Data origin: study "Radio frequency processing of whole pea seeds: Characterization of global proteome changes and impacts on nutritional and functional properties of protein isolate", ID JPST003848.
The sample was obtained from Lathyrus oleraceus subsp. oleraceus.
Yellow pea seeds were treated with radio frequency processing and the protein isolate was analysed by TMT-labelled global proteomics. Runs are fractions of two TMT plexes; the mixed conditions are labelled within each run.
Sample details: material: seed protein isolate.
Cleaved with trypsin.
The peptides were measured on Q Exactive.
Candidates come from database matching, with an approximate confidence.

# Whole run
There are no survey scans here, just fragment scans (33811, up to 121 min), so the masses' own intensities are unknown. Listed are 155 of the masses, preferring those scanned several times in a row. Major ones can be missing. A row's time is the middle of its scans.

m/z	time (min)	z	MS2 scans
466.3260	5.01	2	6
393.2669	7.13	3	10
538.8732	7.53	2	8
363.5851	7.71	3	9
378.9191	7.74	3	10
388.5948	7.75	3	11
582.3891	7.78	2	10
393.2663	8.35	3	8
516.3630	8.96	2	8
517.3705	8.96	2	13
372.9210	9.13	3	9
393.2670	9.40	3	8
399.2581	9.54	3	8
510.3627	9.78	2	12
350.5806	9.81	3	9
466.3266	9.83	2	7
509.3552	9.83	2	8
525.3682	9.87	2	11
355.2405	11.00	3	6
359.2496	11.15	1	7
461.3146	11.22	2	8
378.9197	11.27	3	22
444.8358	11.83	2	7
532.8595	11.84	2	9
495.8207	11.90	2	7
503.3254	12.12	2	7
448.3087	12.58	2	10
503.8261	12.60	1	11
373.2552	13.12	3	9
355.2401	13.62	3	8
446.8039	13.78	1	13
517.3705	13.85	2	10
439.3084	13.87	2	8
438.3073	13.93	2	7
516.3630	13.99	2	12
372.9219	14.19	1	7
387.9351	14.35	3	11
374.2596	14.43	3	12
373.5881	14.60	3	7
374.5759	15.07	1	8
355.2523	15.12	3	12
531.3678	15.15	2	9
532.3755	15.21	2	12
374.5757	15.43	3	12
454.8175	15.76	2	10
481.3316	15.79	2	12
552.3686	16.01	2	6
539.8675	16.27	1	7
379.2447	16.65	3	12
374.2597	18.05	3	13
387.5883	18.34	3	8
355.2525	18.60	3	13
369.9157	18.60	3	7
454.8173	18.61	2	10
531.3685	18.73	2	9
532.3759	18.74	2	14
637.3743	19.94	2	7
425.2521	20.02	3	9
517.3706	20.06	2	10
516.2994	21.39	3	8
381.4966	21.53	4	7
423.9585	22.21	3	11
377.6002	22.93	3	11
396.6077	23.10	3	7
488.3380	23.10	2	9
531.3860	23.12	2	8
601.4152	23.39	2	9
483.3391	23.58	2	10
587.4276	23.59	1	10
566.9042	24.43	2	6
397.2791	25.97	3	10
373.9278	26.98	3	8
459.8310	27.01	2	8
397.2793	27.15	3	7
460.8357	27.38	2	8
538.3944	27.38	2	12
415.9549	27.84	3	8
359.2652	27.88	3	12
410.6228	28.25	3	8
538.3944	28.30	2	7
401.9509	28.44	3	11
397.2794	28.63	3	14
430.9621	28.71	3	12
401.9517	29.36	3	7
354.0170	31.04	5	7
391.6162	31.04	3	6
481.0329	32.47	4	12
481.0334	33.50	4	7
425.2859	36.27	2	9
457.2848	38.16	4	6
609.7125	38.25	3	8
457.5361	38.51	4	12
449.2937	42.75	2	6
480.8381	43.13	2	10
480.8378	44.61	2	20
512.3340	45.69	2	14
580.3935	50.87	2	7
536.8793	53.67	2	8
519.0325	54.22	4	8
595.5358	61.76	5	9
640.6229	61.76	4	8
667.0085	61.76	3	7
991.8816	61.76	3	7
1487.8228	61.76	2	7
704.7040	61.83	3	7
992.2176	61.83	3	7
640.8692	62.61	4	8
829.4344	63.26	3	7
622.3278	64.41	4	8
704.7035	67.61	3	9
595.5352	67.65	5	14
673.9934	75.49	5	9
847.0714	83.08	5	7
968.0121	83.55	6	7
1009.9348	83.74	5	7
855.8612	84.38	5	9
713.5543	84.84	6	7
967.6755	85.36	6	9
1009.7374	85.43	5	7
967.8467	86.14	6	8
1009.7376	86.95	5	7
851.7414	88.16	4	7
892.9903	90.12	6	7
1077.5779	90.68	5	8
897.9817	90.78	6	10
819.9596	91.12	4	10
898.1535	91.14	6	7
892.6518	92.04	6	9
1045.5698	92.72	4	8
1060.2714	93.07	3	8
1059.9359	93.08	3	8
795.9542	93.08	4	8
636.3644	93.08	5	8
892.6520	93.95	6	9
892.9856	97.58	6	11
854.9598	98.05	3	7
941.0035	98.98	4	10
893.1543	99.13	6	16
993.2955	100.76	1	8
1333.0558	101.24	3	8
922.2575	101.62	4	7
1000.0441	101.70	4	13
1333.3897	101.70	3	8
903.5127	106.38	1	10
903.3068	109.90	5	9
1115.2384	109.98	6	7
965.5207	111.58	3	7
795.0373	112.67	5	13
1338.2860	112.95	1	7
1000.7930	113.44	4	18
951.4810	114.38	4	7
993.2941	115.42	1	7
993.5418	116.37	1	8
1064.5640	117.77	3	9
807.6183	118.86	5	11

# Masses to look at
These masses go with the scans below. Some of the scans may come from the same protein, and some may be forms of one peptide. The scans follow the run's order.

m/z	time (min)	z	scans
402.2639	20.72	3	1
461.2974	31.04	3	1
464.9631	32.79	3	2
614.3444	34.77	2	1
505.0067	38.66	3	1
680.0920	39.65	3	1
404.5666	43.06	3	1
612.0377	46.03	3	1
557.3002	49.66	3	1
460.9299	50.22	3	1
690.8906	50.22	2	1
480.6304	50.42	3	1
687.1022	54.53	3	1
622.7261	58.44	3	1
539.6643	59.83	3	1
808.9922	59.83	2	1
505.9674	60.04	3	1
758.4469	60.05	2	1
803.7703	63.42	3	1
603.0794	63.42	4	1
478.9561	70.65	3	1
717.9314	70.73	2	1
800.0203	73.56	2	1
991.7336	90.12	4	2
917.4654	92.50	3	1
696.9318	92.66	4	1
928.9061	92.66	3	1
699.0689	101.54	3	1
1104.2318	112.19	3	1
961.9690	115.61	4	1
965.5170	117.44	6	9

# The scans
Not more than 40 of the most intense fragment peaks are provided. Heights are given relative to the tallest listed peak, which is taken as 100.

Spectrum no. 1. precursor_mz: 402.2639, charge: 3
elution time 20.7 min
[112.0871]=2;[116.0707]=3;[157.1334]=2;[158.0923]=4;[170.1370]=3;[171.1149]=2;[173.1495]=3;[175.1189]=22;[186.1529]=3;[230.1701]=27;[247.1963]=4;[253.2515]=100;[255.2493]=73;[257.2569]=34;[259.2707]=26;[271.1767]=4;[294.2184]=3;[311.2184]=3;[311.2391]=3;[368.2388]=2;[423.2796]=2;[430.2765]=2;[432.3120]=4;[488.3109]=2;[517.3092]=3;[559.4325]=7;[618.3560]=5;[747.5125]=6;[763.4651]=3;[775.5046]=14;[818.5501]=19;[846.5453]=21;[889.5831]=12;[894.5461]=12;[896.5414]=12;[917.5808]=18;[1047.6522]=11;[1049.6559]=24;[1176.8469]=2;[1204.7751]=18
Likeliest peptide: [TMT6plex]-K[TMT6plex]TSAAIR
Est. probability: 0.99
From: Large ribosomal subunit protein uL6 (RPL9, P30707)
Peak labels: 175.12 = y1 | 430.28 = y4 | 517.31 = y5 | 618.36 = y6 | 294.22 = b1++ | 775.50 = b3 | 846.55 = b4 | 917.58 = b5 | 158.09 = y1-NH3 | 271.18 = y2-NH3 | 559.43 = a1 | 747.51 = a3 | 818.55 = a4 | 889.58 = a5 | 1204.78 = precursor | 112.09 = Imm-R-NH3 | 230.17 = intact tag

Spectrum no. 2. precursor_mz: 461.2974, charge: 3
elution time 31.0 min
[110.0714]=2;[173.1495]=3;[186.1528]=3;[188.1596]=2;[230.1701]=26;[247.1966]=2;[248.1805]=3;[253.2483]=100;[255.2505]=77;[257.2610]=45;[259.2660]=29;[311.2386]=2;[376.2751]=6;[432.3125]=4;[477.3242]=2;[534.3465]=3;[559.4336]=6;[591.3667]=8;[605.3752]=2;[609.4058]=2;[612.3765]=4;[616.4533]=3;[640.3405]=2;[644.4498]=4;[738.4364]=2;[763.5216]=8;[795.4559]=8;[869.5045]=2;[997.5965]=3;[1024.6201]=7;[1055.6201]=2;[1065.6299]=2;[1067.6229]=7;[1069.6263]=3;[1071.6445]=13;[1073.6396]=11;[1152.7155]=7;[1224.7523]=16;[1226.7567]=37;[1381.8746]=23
Likeliest peptide: [TMT6plex]-K[TMT6plex]FGGGTK[TMT6plex]
Est. probability: 0.80
Next best: [TMT6plex]-K[TMT6plex]GFGGTK[TMT6plex] 0.10
From: Uncharacterized protein (KIW84_011948, A0A9D5BGE5), if the peptide is right
Peak labels, assuming the first: 376.28 = y1 | 477.32 = y2 | 534.35 = y3 | 591.37 = y4 | 795.46 = y6 | 559.43 = a1 | 763.52 = a3 | 1381.87 = precursor | 230.17 = intact tag

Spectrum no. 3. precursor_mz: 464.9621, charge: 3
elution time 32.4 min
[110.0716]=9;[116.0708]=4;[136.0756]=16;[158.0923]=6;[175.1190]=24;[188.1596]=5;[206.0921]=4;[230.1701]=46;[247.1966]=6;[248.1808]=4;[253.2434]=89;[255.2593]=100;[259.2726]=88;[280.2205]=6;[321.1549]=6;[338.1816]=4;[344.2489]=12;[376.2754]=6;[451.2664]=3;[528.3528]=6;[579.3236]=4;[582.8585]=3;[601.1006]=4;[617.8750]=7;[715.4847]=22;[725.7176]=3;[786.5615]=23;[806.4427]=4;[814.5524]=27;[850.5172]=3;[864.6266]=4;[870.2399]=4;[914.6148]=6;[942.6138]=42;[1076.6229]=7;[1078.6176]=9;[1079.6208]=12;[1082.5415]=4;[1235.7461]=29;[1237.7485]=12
Likeliest peptide: [TMT6plex]-K[TMT6plex]LNQYIR
Est. probability: 0.35
Next best: [TMT6plex]-K[TMT6plex]LNQIYR 0.35; [TMT6plex]-NLK[TMT6plex]IQYR 0.05; none of these 0.25
From: Pentatricopeptide repeat-containing protein (KIW84_072382, A0A9D4VL53), if the peptide is right
Peak labels, assuming the first: 175.12 = y1 | 451.27 = y3 | 579.32 = y4 | 814.55 = b3 | 942.61 = b4 | 158.09 = y1-NH3 | 786.56 = a3 | 914.61 = a4 | 136.08 = Imm-Y | 230.17 = intact tag

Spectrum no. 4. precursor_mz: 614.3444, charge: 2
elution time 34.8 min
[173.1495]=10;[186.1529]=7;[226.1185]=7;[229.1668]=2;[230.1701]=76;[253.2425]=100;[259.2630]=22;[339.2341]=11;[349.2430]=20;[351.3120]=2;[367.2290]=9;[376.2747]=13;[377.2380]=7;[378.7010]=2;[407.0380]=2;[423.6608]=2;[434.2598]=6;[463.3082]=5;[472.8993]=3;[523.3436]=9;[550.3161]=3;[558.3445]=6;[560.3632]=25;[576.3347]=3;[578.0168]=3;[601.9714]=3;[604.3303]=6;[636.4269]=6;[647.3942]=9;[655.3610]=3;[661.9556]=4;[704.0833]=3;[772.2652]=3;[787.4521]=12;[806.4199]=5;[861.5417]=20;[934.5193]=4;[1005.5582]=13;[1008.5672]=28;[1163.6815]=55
Likeliest peptide: [TMT6plex]-FGM[Oxidation]SPSK[TMT6plex]
Est. probability: 0.99
From: AAA ATPase cdc48 (KIW84_031612, A0A9D4XVS1)
Peak labels: 376.27 = y1 | 463.31 = y2 | 560.36 = y3 | 647.39 = y4 | 377.24 = b1 | 434.26 = b2 | 787.45 = y6-CH4SO | 604.33 = b4-CH4SO | 349.24 = a1 | 230.17 = intact tag

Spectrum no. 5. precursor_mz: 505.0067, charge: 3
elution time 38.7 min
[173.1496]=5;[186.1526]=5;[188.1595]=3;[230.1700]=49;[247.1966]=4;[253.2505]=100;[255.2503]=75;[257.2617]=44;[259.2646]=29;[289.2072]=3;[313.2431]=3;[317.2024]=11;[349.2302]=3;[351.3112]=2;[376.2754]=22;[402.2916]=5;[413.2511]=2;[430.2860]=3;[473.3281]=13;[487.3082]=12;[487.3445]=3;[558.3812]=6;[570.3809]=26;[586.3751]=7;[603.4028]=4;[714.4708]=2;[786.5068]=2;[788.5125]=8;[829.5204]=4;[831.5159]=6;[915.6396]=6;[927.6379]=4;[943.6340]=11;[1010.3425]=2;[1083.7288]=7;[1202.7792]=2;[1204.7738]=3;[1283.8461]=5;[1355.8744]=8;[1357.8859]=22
Likeliest peptide: [TMT6plex]-SIGVK[TMT6plex]PPK[TMT6plex]
Est. probability: 0.99
From: AAA ATPase cdc48 (KIW84_031612, A0A9D4XVS1)
Peak labels: 376.28 = y1 | 473.33 = y2 | 570.38 = y3 | 927.64 = y4 | 1083.73 = y6 | 317.20 = b1 | 430.29 = b2 | 487.31 = b3 | 586.38 = b4 | 943.63 = b5 | 289.21 = a1 | 402.29 = a2 | 558.38 = a4 | 915.64 = a5 | 230.17 = intact tag

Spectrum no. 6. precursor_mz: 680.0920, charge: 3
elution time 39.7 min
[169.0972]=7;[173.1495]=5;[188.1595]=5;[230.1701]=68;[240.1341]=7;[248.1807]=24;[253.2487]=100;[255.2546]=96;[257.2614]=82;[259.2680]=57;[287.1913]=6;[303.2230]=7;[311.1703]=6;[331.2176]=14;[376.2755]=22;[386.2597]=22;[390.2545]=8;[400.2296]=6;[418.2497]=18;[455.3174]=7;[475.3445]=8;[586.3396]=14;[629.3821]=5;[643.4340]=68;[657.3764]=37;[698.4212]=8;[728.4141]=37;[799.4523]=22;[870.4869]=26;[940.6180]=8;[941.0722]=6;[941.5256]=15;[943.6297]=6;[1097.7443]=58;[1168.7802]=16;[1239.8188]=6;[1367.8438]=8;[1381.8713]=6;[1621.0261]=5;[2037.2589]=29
Likeliest peptide: [TMT6plex]-TSPAAAAAAPK[TMT6plex]PAVK[TMT6plex]
Est. probability: 0.99
From: H15 domain-containing protein (KIW84_032098, A0A9D5AW65)
Peak labels: 376.28 = y1 | 475.34 = y2 | 643.43 = y4 | 1097.74 = y6 | 1168.78 = y7 | 1239.82 = y8 | 1621.03 = y13 | 331.22 = b1 | 418.25 = b2 | 586.34 = b4 | 657.38 = b5 | 728.41 = b6 | 799.45 = b7 | 870.49 = b8 | 941.53 = b9 | 698.42 = b11++ | 303.22 = a1 | 390.25 = a2 | 629.38 = a5 | 169.10 = int. PA | 240.13 = int. PAA | 311.17 = int. PAAA | 455.32 = int. PK[TMT6plex] | 230.17 = intact tag

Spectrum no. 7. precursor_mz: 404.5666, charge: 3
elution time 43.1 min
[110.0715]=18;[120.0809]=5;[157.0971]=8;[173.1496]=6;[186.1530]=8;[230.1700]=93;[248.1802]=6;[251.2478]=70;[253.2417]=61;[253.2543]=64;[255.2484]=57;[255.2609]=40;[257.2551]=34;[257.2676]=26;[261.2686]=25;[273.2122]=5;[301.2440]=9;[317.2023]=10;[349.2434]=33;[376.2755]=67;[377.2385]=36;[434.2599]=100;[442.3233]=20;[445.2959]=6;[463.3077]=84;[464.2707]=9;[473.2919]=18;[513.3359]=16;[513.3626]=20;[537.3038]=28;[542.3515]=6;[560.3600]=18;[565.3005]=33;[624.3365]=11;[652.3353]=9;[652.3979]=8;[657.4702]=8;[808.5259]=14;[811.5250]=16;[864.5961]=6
Against scan 4, the neutral mass is about 16.00 Da lighter. Recurring here: scan 4's b1, b2, y1, y2 and y3.
Likeliest peptide: [TMT6plex]-FGMSPSK[TMT6plex]
Est. probability: 0.99
From: AAA ATPase cdc48 (KIW84_031612, A0A9D4XVS1)
Peak labels: 376.28 = y1 | 463.31 = y2 | 560.36 = y3 | 377.24 = b1 | 434.26 = b2 | 565.30 = b3 | 652.34 = b4 | 445.30 = y2-H2O | 542.35 = y3-H2O | 349.24 = a1 | 537.30 = a3 | 624.34 = a4 | 120.08 = Imm-F | 230.17 = intact tag

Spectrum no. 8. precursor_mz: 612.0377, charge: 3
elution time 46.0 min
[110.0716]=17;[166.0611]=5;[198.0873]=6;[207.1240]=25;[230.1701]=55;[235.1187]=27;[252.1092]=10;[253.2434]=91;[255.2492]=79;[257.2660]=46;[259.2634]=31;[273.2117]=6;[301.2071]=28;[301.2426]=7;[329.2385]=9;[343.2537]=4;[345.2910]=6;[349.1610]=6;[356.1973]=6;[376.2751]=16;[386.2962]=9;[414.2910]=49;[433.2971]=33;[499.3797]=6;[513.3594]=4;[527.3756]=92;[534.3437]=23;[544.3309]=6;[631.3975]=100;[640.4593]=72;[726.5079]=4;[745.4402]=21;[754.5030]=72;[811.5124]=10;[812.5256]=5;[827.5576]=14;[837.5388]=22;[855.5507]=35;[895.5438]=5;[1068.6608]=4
Likeliest peptide: [TMT6plex]-AILLNTPHNPTGK[TMT6plex]
Est. probability: 0.99
From: Aminotransferase class I/classII large domain-containing protein (KIW84_053899, A0A9D4WRM8)
Peak labels: 376.28 = y1 | 433.30 = y2 | 534.34 = y3 | 631.40 = y4 | 745.44 = y5 | 301.21 = b1 | 414.29 = b2 | 527.38 = b3 | 640.46 = b4 | 754.50 = b5 | 855.55 = b6 | 837.54 = b6-H2O | 273.21 = a1 | 386.30 = a2 | 499.38 = a3 | 726.51 = a5 | 827.56 = a6 | 207.12 = int. PH-CO | 235.12 = int. PH | 252.11 = int. HN | 349.16 = int. PHN | 110.07 = Imm-H | 230.17 = intact tag

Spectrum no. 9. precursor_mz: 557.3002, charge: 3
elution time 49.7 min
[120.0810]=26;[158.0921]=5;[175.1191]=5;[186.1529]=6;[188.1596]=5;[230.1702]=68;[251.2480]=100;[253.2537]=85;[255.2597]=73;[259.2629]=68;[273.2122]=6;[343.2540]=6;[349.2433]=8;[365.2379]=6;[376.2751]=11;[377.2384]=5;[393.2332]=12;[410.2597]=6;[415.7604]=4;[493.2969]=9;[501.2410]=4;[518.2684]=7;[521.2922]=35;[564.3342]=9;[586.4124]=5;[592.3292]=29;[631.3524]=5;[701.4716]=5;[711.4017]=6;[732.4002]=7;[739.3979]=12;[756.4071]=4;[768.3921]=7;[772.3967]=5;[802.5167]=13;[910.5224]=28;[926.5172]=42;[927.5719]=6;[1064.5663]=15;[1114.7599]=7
Likeliest peptide: [TMT6plex]-YQAFAQTLQQSR
Est. probability: 0.99
From: AAA ATPase cdc48 (KIW84_031612, A0A9D4XVS1)
Peak labels: 175.12 = y1 | 518.27 = y4 | 631.35 = y5 | 732.40 = y6 | 393.23 = b1 | 521.29 = b2 | 592.33 = b3 | 739.40 = b4 | 158.09 = y1-NH3 | 501.24 = y4-NH3 | 365.24 = a1 | 493.30 = a2 | 564.33 = a3 | 711.40 = a4 | 120.08 = Imm-F | 230.17 = intact tag

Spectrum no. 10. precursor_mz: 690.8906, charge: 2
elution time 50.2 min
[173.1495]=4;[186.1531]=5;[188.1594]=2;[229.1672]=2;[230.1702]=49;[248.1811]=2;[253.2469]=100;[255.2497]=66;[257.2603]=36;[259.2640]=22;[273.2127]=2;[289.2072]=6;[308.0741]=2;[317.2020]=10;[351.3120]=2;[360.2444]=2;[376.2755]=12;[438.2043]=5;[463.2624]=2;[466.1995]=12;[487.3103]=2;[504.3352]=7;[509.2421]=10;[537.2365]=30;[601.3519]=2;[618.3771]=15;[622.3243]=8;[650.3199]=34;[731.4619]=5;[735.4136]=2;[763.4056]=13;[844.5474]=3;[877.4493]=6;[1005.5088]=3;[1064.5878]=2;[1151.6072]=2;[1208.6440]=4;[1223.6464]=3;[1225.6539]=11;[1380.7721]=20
Likeliest peptide: [+229.1629]-SC[+45.9877]ALINQK[+229.1629]
Est. probability: 0.90
From: Large ribosomal subunit protein uL6 (RPL9, P30707)
Peak labels: 376.28 = y1 | 504.34 = y2 | 618.38 = y3 | 731.46 = y4 | 844.55 = y5 | 1064.59 = y7 | 317.20 = b1 | 466.20 = b2 | 537.24 = b3 | 650.32 = b4 | 763.41 = b5 | 877.45 = b6 | 1005.51 = b7 | 487.31 = y2-NH3 | 601.35 = y3-NH3 | 289.21 = a1 | 438.20 = a2 | 509.24 = a3 | 622.32 = a4 | 735.41 = a5 | 1380.77 = precursor | 230.17 = intact tag

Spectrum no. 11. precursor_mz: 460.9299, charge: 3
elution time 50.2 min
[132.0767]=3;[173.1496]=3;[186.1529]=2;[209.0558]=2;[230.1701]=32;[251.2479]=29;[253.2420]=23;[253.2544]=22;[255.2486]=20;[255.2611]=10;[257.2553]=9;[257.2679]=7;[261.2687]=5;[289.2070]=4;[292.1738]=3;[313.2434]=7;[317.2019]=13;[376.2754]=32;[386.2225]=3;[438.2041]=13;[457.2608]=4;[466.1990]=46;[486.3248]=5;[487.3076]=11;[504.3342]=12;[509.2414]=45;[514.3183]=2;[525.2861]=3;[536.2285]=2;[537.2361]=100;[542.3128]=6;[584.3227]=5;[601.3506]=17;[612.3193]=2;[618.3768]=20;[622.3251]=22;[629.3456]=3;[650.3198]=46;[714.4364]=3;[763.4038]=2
The same neutral mass as scan 10, at another charge and at about the same time. Shared peaks include scan 10's b1, b2, b3, b4, b5, y1, y2 and y3.
Likeliest peptide: [+229.1629]-SC[+45.9877]ALINQK[+229.1629]
Est. probability: 0.90
From: Large ribosomal subunit protein uL6 (RPL9, P30707)
Peak labels: 376.28 = y1 | 504.33 = y2 | 618.38 = y3 | 317.20 = b1 | 466.20 = b2 | 537.24 = b3 | 650.32 = b4 | 763.40 = b5 | 486.32 = y2-H2O | 487.31 = y2-NH3 | 601.35 = y3-NH3 | 714.44 = y4-NH3 | 289.21 = a1 | 438.20 = a2 | 509.24 = a3 | 622.33 = a4 | 230.17 = intact tag

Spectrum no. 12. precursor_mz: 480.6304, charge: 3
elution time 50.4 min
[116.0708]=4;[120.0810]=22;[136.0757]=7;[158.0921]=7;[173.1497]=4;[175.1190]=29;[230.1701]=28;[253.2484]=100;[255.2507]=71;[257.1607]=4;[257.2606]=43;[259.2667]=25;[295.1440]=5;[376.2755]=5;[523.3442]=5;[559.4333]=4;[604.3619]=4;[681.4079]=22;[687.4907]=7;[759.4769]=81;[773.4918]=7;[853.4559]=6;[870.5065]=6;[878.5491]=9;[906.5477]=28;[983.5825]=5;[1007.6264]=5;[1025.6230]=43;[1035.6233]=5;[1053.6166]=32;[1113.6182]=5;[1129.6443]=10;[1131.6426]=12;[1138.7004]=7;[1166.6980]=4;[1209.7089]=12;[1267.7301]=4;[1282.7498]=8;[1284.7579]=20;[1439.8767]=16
Likeliest peptide: [TMT6plex]-K[TMT6plex]GDFFLVR
Est. probability: 0.99
From: AAA ATPase cdc48 (KIW84_031612, A0A9D4XVS1)
Peak labels: 175.12 = y1 | 681.41 = y5 | 853.46 = y7 | 759.48 = b3 | 906.55 = b4 | 1053.62 = b5 | 1166.70 = b6 | 158.09 = y1-NH3 | 257.16 = y2-NH3 | 559.43 = a1 | 878.55 = a4 | 1025.62 = a5 | 1138.70 = a6 | 1439.88 = precursor | 120.08 = Imm-F | 230.17 = intact tag

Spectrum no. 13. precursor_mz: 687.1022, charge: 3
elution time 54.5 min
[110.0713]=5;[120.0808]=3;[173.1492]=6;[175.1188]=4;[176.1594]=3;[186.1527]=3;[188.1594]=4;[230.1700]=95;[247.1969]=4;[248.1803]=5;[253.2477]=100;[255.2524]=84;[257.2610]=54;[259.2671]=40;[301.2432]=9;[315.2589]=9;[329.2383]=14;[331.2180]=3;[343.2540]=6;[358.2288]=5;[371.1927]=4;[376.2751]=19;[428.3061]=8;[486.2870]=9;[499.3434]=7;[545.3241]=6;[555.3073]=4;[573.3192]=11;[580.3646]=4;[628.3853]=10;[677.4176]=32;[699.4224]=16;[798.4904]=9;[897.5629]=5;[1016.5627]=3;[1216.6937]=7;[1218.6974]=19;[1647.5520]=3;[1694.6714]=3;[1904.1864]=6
Likeliest peptide: [TMT6plex]-VVAEAVVQK[TMT6plex]PGFK[TMT6plex]
Est. probability: 0.99
From: RAN GTPase-activating protein 2 (KIW84_061686, A0A9D4W4Z3)
Peak labels: 376.28 = y1 | 580.36 = y3 | 677.42 = y4 | 329.24 = b1 | 428.31 = b2 | 499.34 = b3 | 628.39 = b4 | 699.42 = b5 | 798.49 = b6 | 897.56 = b7 | 301.24 = a1 | 371.19 = int. VAEA | 120.08 = Imm-F | 230.17 = intact tag

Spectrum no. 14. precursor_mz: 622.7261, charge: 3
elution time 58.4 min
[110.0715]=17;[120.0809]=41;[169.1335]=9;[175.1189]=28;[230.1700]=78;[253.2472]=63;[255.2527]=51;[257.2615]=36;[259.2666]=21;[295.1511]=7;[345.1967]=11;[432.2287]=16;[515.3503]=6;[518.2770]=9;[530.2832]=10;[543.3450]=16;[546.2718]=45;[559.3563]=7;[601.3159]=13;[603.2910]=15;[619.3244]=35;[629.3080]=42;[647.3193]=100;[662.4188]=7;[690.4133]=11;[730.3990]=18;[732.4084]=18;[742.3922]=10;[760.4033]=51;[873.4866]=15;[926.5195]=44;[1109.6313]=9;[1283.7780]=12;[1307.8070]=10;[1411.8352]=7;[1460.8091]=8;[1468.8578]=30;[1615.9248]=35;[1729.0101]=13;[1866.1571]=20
Likeliest peptide: [TMT6plex]-IGK[TMT6plex]PPQIDISALR
Est. probability: 0.90
From: NAD(P)H-hydrate epimerase (KIW84_051558, A0A9D4WMS2)
Peak labels: 175.12 = y1 | 559.36 = y5 | 1109.63 = y10 | 1307.81 = b8 | 1866.16 = precursor | 230.17 = intact tag
Likely interfering peptide: [TMT6plex]-DSNTLLFGQK[TMT6plex]PVTVFAHR, charge 4, m/z 622.86; its peaks: 432.23 = b2 | 530.28 = y4 | 546.27 = b3 | 647.32 = b4 | 730.40 = y6 | 760.40 = b5 | 873.49 = b6 | 926.52 = y8 | 1283.78 = y9 | 1411.84 = y10 | 1468.86 = y11 | 1615.92 = y12 | 1729.01 = y13

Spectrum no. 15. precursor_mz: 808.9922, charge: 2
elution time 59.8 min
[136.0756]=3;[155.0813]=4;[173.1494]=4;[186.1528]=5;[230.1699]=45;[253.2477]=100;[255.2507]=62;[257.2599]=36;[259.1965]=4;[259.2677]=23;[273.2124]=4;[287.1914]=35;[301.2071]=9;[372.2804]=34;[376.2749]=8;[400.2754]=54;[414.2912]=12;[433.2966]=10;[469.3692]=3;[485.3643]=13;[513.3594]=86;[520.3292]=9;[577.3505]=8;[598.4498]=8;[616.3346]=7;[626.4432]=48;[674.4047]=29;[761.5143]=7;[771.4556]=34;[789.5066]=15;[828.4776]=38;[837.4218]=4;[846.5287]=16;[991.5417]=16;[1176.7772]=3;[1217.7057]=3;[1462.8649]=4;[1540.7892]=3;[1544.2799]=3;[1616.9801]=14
Likeliest peptide: [TMT6plex]-GILLYGPPGSGK[TMT6plex]
Est. probability: 0.99
From: AAA ATPase cdc48 (KIW84_031612, A0A9D4XVS1)
Peak labels: 376.27 = y1 | 433.30 = y2 | 520.33 = y3 | 577.35 = y4 | 674.40 = y5 | 771.46 = y6 | 828.48 = y7 | 991.54 = y8 | 1217.71 = y10 | 287.19 = b1 | 400.28 = b2 | 513.36 = b3 | 626.44 = b4 | 789.51 = b5 | 846.53 = b6 | 259.20 = a1 | 372.28 = a2 | 485.36 = a3 | 598.45 = a4 | 761.51 = a5 | 1616.98 = precursor | 155.08 = int. GP | 136.08 = Imm-Y | 230.17 = intact tag

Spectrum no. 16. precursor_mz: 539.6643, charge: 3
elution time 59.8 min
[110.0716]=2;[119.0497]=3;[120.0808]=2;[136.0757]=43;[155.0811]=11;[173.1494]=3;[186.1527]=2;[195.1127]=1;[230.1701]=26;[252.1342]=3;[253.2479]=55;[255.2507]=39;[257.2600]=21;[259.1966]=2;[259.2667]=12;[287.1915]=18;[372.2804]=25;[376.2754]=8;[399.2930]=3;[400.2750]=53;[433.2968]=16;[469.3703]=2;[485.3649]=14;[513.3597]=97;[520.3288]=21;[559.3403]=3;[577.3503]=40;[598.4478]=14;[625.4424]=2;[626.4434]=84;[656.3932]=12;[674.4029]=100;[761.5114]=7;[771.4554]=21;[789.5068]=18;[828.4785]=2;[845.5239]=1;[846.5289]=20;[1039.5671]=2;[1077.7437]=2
The same neutral mass as scan 15, at another charge and at about the same time. Recurring here: scan 15's b6, y1, y2, y3, y4, y5, y6 and y7.
Likeliest peptide: [TMT6plex]-GILLYGPPGSGK[TMT6plex]
Est. probability: 0.99
From: AAA ATPase cdc48 (KIW84_031612, A0A9D4XVS1)
Peak labels: 376.28 = y1 | 433.30 = y2 | 520.33 = y3 | 577.35 = y4 | 674.40 = y5 | 771.46 = y6 | 828.48 = y7 | 287.19 = b1 | 400.28 = b2 | 513.36 = b3 | 626.44 = b4 | 789.51 = b5 | 846.53 = b6 | 559.34 = y4-H2O | 656.39 = y5-H2O | 259.20 = a1 | 372.28 = a2 | 485.36 = a3 | 598.45 = a4 | 761.51 = a5 | 155.08 = int. GP | 195.11 = int. PP | 252.13 = int. GPP | 136.08 = Imm-Y | 230.17 = intact tag

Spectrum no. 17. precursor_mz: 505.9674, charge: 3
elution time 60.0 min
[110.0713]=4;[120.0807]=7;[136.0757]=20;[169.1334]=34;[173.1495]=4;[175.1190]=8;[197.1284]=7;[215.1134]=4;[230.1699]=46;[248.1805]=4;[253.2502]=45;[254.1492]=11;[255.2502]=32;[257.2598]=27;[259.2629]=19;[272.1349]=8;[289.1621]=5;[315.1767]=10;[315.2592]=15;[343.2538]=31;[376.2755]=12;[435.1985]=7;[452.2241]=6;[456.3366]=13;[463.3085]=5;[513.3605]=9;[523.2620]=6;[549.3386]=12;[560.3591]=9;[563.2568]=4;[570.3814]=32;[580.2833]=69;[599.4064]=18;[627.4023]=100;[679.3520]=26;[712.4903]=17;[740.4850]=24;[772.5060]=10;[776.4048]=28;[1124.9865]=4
Likeliest peptide: [TMT6plex]-IIGGGLPVGAYGGR
Est. probability: 0.99
From: glutamate-1-semialdehyde 2,1-aminomutase (KIW84_050033, A0A9D4WIQ7)
Peak labels: 175.12 = y1 | 289.16 = y3 | 452.22 = y4 | 523.26 = y5 | 580.28 = y6 | 679.35 = y7 | 776.40 = y8 | 343.25 = b1 | 456.34 = b2 | 513.36 = b3 | 570.38 = b4 | 627.40 = b5 | 740.49 = b6 | 215.11 = y2-NH3 | 272.13 = y3-NH3 | 435.20 = y4-NH3 | 563.26 = y6-NH3 | 315.26 = a1 | 599.41 = a5 | 712.49 = a6 | 169.13 = int. PV-CO | 197.13 = int. PV | 254.15 = int. PVG | 136.08 = Imm-Y | 230.17 = intact tag

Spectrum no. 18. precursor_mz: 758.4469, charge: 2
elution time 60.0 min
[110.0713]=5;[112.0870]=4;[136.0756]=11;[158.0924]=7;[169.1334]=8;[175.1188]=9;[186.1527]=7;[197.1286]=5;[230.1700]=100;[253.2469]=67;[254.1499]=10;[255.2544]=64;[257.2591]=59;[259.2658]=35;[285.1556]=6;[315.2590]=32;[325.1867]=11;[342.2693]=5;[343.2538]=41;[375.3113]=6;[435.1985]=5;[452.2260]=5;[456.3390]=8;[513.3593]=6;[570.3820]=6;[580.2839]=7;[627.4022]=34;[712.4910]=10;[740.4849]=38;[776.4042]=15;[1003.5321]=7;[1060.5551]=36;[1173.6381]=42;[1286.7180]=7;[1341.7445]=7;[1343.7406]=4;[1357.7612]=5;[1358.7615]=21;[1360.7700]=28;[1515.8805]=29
The same neutral mass as scan 17, in a different charge state and at about the same time. Recurring here: scan 17's b3, b4, b5, b6, y1, y4, y6 and y8.
Likeliest peptide: [TMT6plex]-IIGGGLPVGAYGGR
Est. probability: 0.99
From: glutamate-1-semialdehyde 2,1-aminomutase (KIW84_050033, A0A9D4WIQ7)
Peak labels: 175.12 = y1 | 452.23 = y4 | 580.28 = y6 | 776.40 = y8 | 1003.53 = y11 | 1060.56 = y12 | 1173.64 = y13 | 343.25 = b1 | 456.34 = b2 | 513.36 = b3 | 570.38 = b4 | 627.40 = b5 | 740.48 = b6 | 158.09 = y1-NH3 | 435.20 = y4-NH3 | 315.26 = a1 | 712.49 = a6 | 1515.88 = precursor | 254.15 = int. PVG | 285.16 = int. IGGG | 325.19 = int. GGLP | 112.09 = Imm-R-NH3 | 136.08 = Imm-Y | 230.17 = intact tag

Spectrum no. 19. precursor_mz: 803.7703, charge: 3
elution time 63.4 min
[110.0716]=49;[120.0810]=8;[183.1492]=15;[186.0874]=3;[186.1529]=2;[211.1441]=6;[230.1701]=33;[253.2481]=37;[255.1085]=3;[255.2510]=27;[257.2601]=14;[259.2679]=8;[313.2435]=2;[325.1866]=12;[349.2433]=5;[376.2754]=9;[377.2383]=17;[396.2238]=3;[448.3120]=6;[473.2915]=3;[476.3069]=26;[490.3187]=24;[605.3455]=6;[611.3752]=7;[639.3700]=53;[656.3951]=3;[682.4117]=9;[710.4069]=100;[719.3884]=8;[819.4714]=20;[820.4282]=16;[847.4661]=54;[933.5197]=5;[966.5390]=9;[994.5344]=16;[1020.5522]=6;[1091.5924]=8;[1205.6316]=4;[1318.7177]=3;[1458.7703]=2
Likeliest peptide: [TMT6plex]-FVYAHFPINASITNDNK[TMT6plex]
Est. probability: 0.99
From: a variant or close relative of Large ribosomal subunit protein uL6 (RPL9, P30707)
Peak labels: 376.28 = y1 | 490.32 = y2 | 605.35 = y3 | 719.39 = y4 | 820.43 = y5 | 933.52 = y6 | 1020.55 = y7 | 1205.63 = y9 | 377.24 = b1 | 476.31 = b2 | 639.37 = b3 | 710.41 = b4 | 847.47 = b5 | 994.53 = b6 | 1091.59 = b7 | 1318.72 = b9 | 473.29 = y2-NH3 | 1458.77 = b11-H2O | 349.24 = a1 | 448.31 = a2 | 611.38 = a3 | 682.41 = a4 | 819.47 = a5 | 966.54 = a6 | 183.15 = int. PI-CO | 186.09 = int. NA | 211.14 = int. PI | 325.19 = int. PIN | 396.22 = int. PINA | 110.07 = Imm-H | 120.08 = Imm-F | 230.17 = intact tag

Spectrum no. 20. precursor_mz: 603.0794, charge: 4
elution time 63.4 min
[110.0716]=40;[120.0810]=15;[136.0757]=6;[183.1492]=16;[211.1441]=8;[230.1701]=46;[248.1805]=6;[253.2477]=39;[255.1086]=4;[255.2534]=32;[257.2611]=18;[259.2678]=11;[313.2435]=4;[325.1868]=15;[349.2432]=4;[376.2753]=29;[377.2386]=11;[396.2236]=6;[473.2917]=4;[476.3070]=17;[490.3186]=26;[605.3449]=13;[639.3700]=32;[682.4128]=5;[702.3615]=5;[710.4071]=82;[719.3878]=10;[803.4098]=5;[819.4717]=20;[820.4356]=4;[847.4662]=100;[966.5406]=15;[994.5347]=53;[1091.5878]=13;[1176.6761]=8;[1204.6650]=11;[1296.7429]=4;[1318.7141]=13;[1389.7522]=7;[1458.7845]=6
Same neutral mass as scan 19, at another charge and at about the same time. Shared peaks include scan 19's b6, b7, b9, y1, y2, y3, y4 and y5.
Likeliest peptide: [TMT6plex]-FVYAHFPINASITNDNK[TMT6plex]
Est. probability: 0.99
From: a variant or close relative of Large ribosomal subunit protein uL6 (RPL9, P30707)
Peak labels: 376.28 = y1 | 490.32 = y2 | 605.34 = y3 | 719.39 = y4 | 820.44 = y5 | 377.24 = b1 | 476.31 = b2 | 639.37 = b3 | 710.41 = b4 | 847.47 = b5 | 994.53 = b6 | 1091.59 = b7 | 1204.67 = b8 | 1318.71 = b9 | 1389.75 = b10 | 473.29 = y2-NH3 | 702.36 = y4-NH3 | 803.41 = y5-NH3 | 1458.78 = b11-H2O | 349.24 = a1 | 682.41 = a4 | 819.47 = a5 | 966.54 = a6 | 1176.68 = a8 | 183.15 = int. PI-CO | 211.14 = int. PI | 325.19 = int. PIN | 396.22 = int. PINA | 110.07 = Imm-H | 120.08 = Imm-F | 136.08 = Imm-Y | 230.17 = intact tag

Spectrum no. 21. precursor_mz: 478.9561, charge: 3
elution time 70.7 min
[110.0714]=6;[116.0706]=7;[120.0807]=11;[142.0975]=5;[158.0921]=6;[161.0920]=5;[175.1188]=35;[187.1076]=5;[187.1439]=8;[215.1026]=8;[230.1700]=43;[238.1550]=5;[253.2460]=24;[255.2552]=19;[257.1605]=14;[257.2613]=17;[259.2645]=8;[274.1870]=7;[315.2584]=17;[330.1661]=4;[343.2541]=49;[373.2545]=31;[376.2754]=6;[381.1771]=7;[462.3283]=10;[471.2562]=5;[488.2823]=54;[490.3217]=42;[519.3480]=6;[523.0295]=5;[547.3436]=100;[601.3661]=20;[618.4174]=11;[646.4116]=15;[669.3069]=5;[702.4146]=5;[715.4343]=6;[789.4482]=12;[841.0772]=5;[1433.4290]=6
Likeliest peptide: [TMT6plex]-LFGVSTLDVVR
Est. probability: 0.99
From: malate dehydrogenase (nemdh, O81609)
Peak labels: 175.12 = y1 | 274.19 = y2 | 373.25 = y3 | 488.28 = y4 | 601.37 = y5 | 702.41 = y6 | 789.45 = y7 | 343.25 = b1 | 490.32 = b2 | 547.34 = b3 | 646.41 = b4 | 158.09 = y1-NH3 | 257.16 = y2-NH3 | 471.26 = y4-NH3 | 715.43 = b5-H2O | 315.26 = a1 | 462.33 = a2 | 519.35 = a3 | 618.42 = a4 | 187.11 = int. VS | 215.10 = int. DV | 330.17 = int. TLD | 120.08 = Imm-F | 230.17 = intact tag

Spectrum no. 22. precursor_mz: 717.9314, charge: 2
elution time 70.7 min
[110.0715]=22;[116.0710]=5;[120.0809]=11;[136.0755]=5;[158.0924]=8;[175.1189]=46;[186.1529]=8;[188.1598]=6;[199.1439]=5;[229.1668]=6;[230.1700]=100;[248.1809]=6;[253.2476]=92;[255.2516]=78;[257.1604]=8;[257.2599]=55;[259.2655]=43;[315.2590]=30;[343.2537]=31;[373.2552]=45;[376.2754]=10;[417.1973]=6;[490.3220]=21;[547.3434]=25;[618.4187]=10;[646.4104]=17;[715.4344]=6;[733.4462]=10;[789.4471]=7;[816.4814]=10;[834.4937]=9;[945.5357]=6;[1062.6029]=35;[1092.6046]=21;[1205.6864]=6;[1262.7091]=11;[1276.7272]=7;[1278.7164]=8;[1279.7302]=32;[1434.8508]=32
Same neutral mass as scan 21, at another charge and at about the same time. Recurring here: that scan's b1, b2, b3, b4, y1, y3 and y7.
Likeliest peptide: [TMT6plex]-LFGVSTLDVVR
Est. probability: 0.99
From: malate dehydrogenase (nemdh, O81609)
Peak labels: 175.12 = y1 | 373.26 = y3 | 789.45 = y7 | 945.54 = y9 | 1092.60 = y10 | 343.25 = b1 | 490.32 = b2 | 547.34 = b3 | 646.41 = b4 | 733.45 = b5 | 834.49 = b6 | 1062.60 = b8 | 158.09 = y1-NH3 | 257.16 = y2-NH3 | 715.43 = b5-H2O | 816.48 = b6-H2O | 315.26 = a1 | 618.42 = a4 | 1434.85 = precursor | 417.20 = int. STLD | 120.08 = Imm-F | 230.17 = intact tag

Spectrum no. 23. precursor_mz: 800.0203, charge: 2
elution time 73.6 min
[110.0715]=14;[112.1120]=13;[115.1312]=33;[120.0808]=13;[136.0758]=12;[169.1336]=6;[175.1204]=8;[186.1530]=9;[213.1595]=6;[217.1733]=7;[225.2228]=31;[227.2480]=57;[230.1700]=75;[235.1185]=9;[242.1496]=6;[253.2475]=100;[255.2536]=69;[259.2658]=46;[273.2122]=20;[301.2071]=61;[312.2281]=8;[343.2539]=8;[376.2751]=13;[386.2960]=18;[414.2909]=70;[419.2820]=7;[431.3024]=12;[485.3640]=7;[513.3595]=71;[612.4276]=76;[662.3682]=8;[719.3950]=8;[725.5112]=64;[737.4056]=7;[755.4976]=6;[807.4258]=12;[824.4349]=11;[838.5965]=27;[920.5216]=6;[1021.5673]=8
Likeliest peptide: [TMT6plex]-AIVVLLVNDGK[TMT6plex]
Est. probability: 0.75
Next best: none of these 0.25
Peak labels: 376.28 = y1 | 662.37 = y4 | 301.21 = b1 | 414.29 = b2 | 513.36 = b3 | 612.43 = b4 | 725.51 = b5 | 838.60 = b6 | 273.21 = a1 | 386.30 = a2 | 485.36 = a3 | 213.16 = int. IV | 312.23 = int. IVV | 230.17 = intact tag

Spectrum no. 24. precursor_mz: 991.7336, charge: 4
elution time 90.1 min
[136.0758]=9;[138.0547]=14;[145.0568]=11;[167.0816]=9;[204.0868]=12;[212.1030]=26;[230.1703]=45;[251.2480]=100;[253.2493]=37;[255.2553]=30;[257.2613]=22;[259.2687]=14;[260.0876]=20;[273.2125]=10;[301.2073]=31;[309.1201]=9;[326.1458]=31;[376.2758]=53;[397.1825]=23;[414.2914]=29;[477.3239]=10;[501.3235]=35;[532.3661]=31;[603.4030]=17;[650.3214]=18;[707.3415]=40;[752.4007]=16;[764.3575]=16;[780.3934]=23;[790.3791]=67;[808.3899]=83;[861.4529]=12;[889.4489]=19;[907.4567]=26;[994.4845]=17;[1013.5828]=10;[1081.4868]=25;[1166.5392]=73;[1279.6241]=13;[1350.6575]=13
Likeliest peptide: no confident match

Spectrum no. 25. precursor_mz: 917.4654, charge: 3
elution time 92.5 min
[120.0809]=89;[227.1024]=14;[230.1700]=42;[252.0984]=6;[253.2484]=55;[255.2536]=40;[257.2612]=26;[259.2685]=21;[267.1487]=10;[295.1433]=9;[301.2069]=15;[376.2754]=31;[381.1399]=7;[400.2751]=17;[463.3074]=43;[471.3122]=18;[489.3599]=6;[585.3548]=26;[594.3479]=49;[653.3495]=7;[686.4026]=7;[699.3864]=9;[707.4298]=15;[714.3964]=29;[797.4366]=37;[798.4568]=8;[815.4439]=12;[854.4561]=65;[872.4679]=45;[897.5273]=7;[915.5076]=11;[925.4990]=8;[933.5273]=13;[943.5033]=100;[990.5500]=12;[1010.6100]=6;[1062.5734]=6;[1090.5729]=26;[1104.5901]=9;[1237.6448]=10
Likeliest peptide: [+229.1629]-AVANETGAFFFC[+45.9877]INGPEIMSK[+229.1629]
Est. probability: 0.90
From: AAA ATPase cdc48 (KIW84_031612, A0A9D4XVS1)
Peak labels: 376.28 = y1 | 463.31 = y2 | 594.35 = y3 | 707.43 = y4 | 933.53 = y6 | 990.55 = y7 | 1104.59 = y8 | 301.21 = b1 | 400.28 = b2 | 471.31 = b3 | 585.35 = b4 | 714.40 = b5 | 815.44 = b6 | 872.47 = b7 | 943.50 = b8 | 1090.57 = b9 | 1237.64 = b10 | 915.51 = y6-H2O | 797.44 = b6-H2O | 854.46 = b7-H2O | 925.50 = b8-H2O | 686.40 = a5 | 1062.57 = a9 | 227.10 = int. PE | 267.15 = int. FF-CO | 295.14 = int. FF | 120.08 = Imm-F | 230.17 = intact tag

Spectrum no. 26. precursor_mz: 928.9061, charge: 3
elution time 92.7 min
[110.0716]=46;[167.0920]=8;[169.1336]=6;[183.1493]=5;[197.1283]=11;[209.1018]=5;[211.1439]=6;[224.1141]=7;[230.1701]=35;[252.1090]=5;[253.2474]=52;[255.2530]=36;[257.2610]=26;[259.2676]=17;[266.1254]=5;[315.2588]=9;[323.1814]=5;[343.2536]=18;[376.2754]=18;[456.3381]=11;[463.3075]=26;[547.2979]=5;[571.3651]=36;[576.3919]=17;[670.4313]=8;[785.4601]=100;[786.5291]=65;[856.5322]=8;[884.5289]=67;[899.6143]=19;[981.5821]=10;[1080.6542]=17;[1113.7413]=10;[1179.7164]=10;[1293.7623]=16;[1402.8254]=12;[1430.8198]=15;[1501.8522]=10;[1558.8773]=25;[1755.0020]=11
Likeliest peptide: [TMT6plex]-LIDVDVPVVGGHAGITILPLLSK[TMT6plex]
Est. probability: 0.99
From: malate dehydrogenase (nemdh, O81609)
Peak labels: 376.28 = y1 | 463.31 = y2 | 576.39 = y3 | 786.53 = y5 | 899.61 = y6 | 1113.74 = y8 | 343.25 = b1 | 456.34 = b2 | 571.37 = b3 | 670.43 = b4 | 785.46 = b5 | 884.53 = b6 | 981.58 = b7 | 1080.65 = b8 | 1179.72 = b9 | 1293.76 = b11 | 1430.82 = b12 | 1501.85 = b13 | 1558.88 = b14 | 1755.00 = b16-H2O | 315.26 = a1 | 856.53 = a6 | 1402.83 = a12 | 169.13 = int. VP-CO | 183.15 = int. LP-CO | 197.13 = int. VP | 209.10 = int. HA | 211.14 = int. LP | 252.11 = int. GGH | 266.13 = int. GHA | 547.30 = int. PVVGGH | 110.07 = Imm-H | 230.17 = intact tag

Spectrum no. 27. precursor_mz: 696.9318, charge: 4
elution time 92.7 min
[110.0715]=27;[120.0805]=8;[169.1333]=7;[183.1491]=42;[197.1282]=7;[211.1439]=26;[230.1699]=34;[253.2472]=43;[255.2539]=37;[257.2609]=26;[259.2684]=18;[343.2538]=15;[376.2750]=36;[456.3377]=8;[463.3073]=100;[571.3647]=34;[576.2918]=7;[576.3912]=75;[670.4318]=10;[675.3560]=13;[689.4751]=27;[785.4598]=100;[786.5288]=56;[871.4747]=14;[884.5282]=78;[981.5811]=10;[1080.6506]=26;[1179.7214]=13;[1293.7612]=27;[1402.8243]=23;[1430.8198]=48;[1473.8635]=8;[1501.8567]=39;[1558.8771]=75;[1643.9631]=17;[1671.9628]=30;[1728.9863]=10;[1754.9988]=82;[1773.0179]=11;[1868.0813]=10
The same neutral mass as scan 26, at another charge and at about the same time. The peaks in common include scan 26's b11, b12, b13, b14, y1, y2, y3 and y5.
Likeliest peptide: [TMT6plex]-LIDVDVPVVGGHAGITILPLLSK[TMT6plex]
Est. probability: 0.99
From: malate dehydrogenase (nemdh, O81609)
Peak labels: 376.28 = y1 | 463.31 = y2 | 576.39 = y3 | 689.48 = y4 | 786.53 = y5 | 343.25 = b1 | 456.34 = b2 | 571.36 = b3 | 670.43 = b4 | 785.46 = b5 | 884.53 = b6 | 981.58 = b7 | 1080.65 = b8 | 1179.72 = b9 | 1293.76 = b11 | 1430.82 = b12 | 1501.86 = b13 | 1558.88 = b14 | 1671.96 = b15 | 1773.02 = b16 | 1755.00 = b16-H2O | 1868.08 = b17-H2O | 1402.82 = a12 | 1473.86 = a13 | 1643.96 = a15 | 169.13 = int. VP-CO | 183.15 = int. LP-CO | 197.13 = int. VP | 211.14 = int. LP | 110.07 = Imm-H | 230.17 = intact tag

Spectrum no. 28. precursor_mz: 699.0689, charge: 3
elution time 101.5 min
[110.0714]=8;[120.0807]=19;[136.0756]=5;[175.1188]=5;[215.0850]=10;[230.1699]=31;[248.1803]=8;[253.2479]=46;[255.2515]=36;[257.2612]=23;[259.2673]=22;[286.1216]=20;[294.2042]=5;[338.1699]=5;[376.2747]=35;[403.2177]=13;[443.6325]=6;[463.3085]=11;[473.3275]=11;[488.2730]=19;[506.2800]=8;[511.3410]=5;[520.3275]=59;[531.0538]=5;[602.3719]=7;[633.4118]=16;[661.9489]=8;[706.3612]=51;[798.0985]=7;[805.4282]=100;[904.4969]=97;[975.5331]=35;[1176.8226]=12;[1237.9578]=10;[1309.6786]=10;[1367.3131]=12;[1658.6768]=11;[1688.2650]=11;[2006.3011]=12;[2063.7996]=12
Likeliest peptide: [TMT6plex]-FEAEVVAMTAALLGSK[TMT6plex]
Est. probability: 0.99
From: Sphingosine-1-phosphate lyase (KIW84_035672, A0A9D5B6B3)
Peak labels: 376.27 = y1 | 463.31 = y2 | 520.33 = y3 | 633.41 = y4 | 506.28 = b2 | 706.36 = b4 | 805.43 = b5 | 904.50 = b6 | 975.53 = b7 | 488.27 = b2-H2O | 120.08 = Imm-F | 230.17 = intact tag

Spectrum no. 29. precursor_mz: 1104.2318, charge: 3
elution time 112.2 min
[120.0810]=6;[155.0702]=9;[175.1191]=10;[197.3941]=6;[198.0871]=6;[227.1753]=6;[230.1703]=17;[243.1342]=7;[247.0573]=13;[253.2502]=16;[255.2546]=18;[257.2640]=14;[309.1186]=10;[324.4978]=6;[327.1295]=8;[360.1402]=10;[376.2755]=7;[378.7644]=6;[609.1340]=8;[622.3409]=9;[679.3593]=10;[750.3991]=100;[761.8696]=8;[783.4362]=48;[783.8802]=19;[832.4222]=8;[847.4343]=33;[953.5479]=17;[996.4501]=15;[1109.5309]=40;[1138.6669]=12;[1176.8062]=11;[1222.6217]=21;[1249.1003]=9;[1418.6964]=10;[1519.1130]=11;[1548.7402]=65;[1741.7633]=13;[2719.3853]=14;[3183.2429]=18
Likeliest peptide: [+229.1629]-GTSFGAPC[+45.9877]LLENTLAEMVIAAVPSIEM[+15.9949]VR
Est. probability: 0.90
From: glutamate-1-semialdehyde 2,1-aminomutase (KIW84_050033, A0A9D4WIQ7)
Peak labels: 175.12 = y1 | 1418.70 = y26++ | 622.34 = b4 | 679.36 = b5 | 750.40 = b6 | 996.45 = b8 | 1109.53 = b9 | 1222.62 = b10 | 783.44 = y7-CH4SO | 953.55 = y9-CH4SO | 1548.74 = b13-H2O | 227.18 = int. LL | 243.13 = int. LE | 247.06 = int. PC[+45.9877] | 360.14 = int. PC[+45.9877]L | 120.08 = Imm-F | 230.17 = intact tag

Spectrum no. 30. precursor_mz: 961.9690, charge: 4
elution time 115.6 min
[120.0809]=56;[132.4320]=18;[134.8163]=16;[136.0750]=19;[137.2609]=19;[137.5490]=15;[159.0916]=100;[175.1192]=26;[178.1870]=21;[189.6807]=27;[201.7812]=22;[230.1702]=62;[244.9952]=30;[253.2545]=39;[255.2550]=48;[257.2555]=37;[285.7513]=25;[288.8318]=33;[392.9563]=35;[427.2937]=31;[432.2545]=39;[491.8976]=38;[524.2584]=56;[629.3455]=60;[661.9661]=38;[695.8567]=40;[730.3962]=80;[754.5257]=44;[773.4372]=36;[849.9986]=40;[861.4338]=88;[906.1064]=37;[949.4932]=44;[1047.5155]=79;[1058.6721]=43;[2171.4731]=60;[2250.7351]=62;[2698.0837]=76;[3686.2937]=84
Likeliest peptide: [+229.1629]-GNLDTMWLETLMALIGEQFGDSEDIC[+45.9877]GVVASVR
Est. probability: 0.60
Next best: none of these 0.40
From: Eukaryotic translation initiation factor isoform 4E (eIF4Eiso, A0EXV1), if the peptide is right
Peak labels: 175.12 = y1 | 432.25 = y4 | 949.49 = y9 | 629.35 = b4 | 730.40 = b5 | 861.43 = b6 | 1047.52 = b7 | 524.26 = y10-NH3++ | 120.08 = Imm-F | 159.09 = Imm-W | 230.17 = intact tag

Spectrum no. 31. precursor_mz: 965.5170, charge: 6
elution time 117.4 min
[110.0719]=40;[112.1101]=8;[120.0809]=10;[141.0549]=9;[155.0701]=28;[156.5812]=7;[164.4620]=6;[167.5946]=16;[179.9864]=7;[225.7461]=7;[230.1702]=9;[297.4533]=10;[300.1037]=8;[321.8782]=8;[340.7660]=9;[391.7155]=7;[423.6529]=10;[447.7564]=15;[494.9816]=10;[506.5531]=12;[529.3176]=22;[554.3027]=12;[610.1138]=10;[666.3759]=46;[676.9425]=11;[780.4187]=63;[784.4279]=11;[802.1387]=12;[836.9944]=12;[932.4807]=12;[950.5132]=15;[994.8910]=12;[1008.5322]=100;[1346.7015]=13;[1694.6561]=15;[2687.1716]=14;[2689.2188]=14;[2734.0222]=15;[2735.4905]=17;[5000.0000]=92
Likeliest peptide: none found

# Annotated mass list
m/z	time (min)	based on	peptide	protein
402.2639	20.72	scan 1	[TMT6plex]-K[TMT6plex]TSAAIR	RPL9
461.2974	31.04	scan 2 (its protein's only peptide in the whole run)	[TMT6plex]-K[TMT6plex]FGGGTK[TMT6plex] (uncertain)	Uncharacterized protein (A0A9D5BGE5), if the peptide is right (rests on one peptide)
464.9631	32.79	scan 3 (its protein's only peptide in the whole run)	[TMT6plex]-K[TMT6plex]LNQYIR (only a guess)	Pentatricopeptide repeat-containing protein (A0A9D4VL53), if the peptide is right (rests on one peptide)
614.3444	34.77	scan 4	[TMT6plex]-FGM[Oxidation]SPSK[TMT6plex]	AAA ATPase cdc48 (A0A9D4XVS1)
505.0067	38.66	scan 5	[TMT6plex]-SIGVK[TMT6plex]PPK[TMT6plex]	AAA ATPase cdc48 (A0A9D4XVS1)
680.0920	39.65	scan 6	[TMT6plex]-TSPAAAAAAPK[TMT6plex]PAVK[TMT6plex]	H15 domain-containing protein (A0A9D5AW65)
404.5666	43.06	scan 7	[TMT6plex]-FGMSPSK[TMT6plex]	AAA ATPase cdc48 (A0A9D4XVS1)
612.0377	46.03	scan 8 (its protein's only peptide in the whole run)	[TMT6plex]-AILLNTPHNPTGK[TMT6plex]	Aminotransferase class I/classII large domain-containing protein (A0A9D4WRM8) (rests on one peptide)
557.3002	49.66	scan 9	[TMT6plex]-YQAFAQTLQQSR	AAA ATPase cdc48 (A0A9D4XVS1)
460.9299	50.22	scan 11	[+229.1629]-SC[+45.9877]ALINQK[+229.1629]	RPL9
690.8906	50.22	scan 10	[+229.1629]-SC[+45.9877]ALINQK[+229.1629]	RPL9
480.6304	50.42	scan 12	[TMT6plex]-K[TMT6plex]GDFFLVR	AAA ATPase cdc48 (A0A9D4XVS1)
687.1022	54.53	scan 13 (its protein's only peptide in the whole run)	[TMT6plex]-VVAEAVVQK[TMT6plex]PGFK[TMT6plex]	RAN GTPase-activating protein 2 (A0A9D4W4Z3) (rests on one peptide)
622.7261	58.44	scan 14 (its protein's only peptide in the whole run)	[TMT6plex]-IGK[TMT6plex]PPQIDISALR	NAD(P)H-hydrate epimerase (A0A9D4WMS2) (rests on one peptide)
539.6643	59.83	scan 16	[TMT6plex]-GILLYGPPGSGK[TMT6plex]	AAA ATPase cdc48 (A0A9D4XVS1)
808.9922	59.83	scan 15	[TMT6plex]-GILLYGPPGSGK[TMT6plex]	AAA ATPase cdc48 (A0A9D4XVS1)
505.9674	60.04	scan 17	[TMT6plex]-IIGGGLPVGAYGGR	glutamate-1-semialdehyde 2,1-aminomutase (A0A9D4WIQ7)
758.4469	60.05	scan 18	[TMT6plex]-IIGGGLPVGAYGGR	glutamate-1-semialdehyde 2,1-aminomutase (A0A9D4WIQ7)
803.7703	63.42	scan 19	[TMT6plex]-FVYAHFPINASITNDNK[TMT6plex]	a variant or close relative of RPL9
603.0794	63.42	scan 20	[TMT6plex]-FVYAHFPINASITNDNK[TMT6plex]	a variant or close relative of RPL9
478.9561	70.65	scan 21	[TMT6plex]-LFGVSTLDVVR	nemdh
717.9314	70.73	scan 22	[TMT6plex]-LFGVSTLDVVR	nemdh
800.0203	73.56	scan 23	[TMT6plex]-AIVVLLVNDGK[TMT6plex] (uncertain)	-
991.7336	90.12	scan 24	no label	-
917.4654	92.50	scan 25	[+229.1629]-AVANETGAFFFC[+45.9877]INGPEIMSK[+229.1629]	AAA ATPase cdc48 (A0A9D4XVS1)
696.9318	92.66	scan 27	[TMT6plex]-LIDVDVPVVGGHAGITILPLLSK[TMT6plex]	nemdh
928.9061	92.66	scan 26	[TMT6plex]-LIDVDVPVVGGHAGITILPLLSK[TMT6plex]	nemdh
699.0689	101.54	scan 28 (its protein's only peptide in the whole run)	[TMT6plex]-FEAEVVAMTAALLGSK[TMT6plex]	Sphingosine-1-phosphate lyase (A0A9D5B6B3) (rests on one peptide)
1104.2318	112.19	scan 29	[+229.1629]-GTSFGAPC[+45.9877]LLENTLAEMVIAAVPSIEM[+15.9949]VR	glutamate-1-semialdehyde 2,1-aminomutase (A0A9D4WIQ7)
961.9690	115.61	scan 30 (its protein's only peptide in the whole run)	[+229.1629]-GNLDTMWLETLMALIGEQFGDSEDIC[+45.9877]GVVASVR (uncertain)	eIF4Eiso, if the peptide is right (rests on one peptide)
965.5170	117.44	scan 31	no label	-

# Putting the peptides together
- Scans 1, 10, 11, 19 and 20: 3 peptides of Large ribosomal subunit protein uL6 (RPL9, P30707) or of its close relatives.
- Scans 4, 5, 7, 9, 12, 15, 16 and 25: 6 peptides of AAA ATPase cdc48 (KIW84_031612, A0A9D4XVS1). These scans cover residues 153-160, 236-255, 261-281, 510-516 and 759-770 of its 808 residues.
- Scans 17, 18 and 29: 2 peptides of glutamate-1-semialdehyde 2,1-aminomutase (KIW84_050033, A0A9D4WIQ7). These scans cover residues 132-160 and 316-329 of its 475 residues.
- Scans 21, 22, 26 and 27: 2 peptides of malate dehydrogenase (nemdh, O81609). These scans cover residues 221-231 and 244-266 of its 398 residues.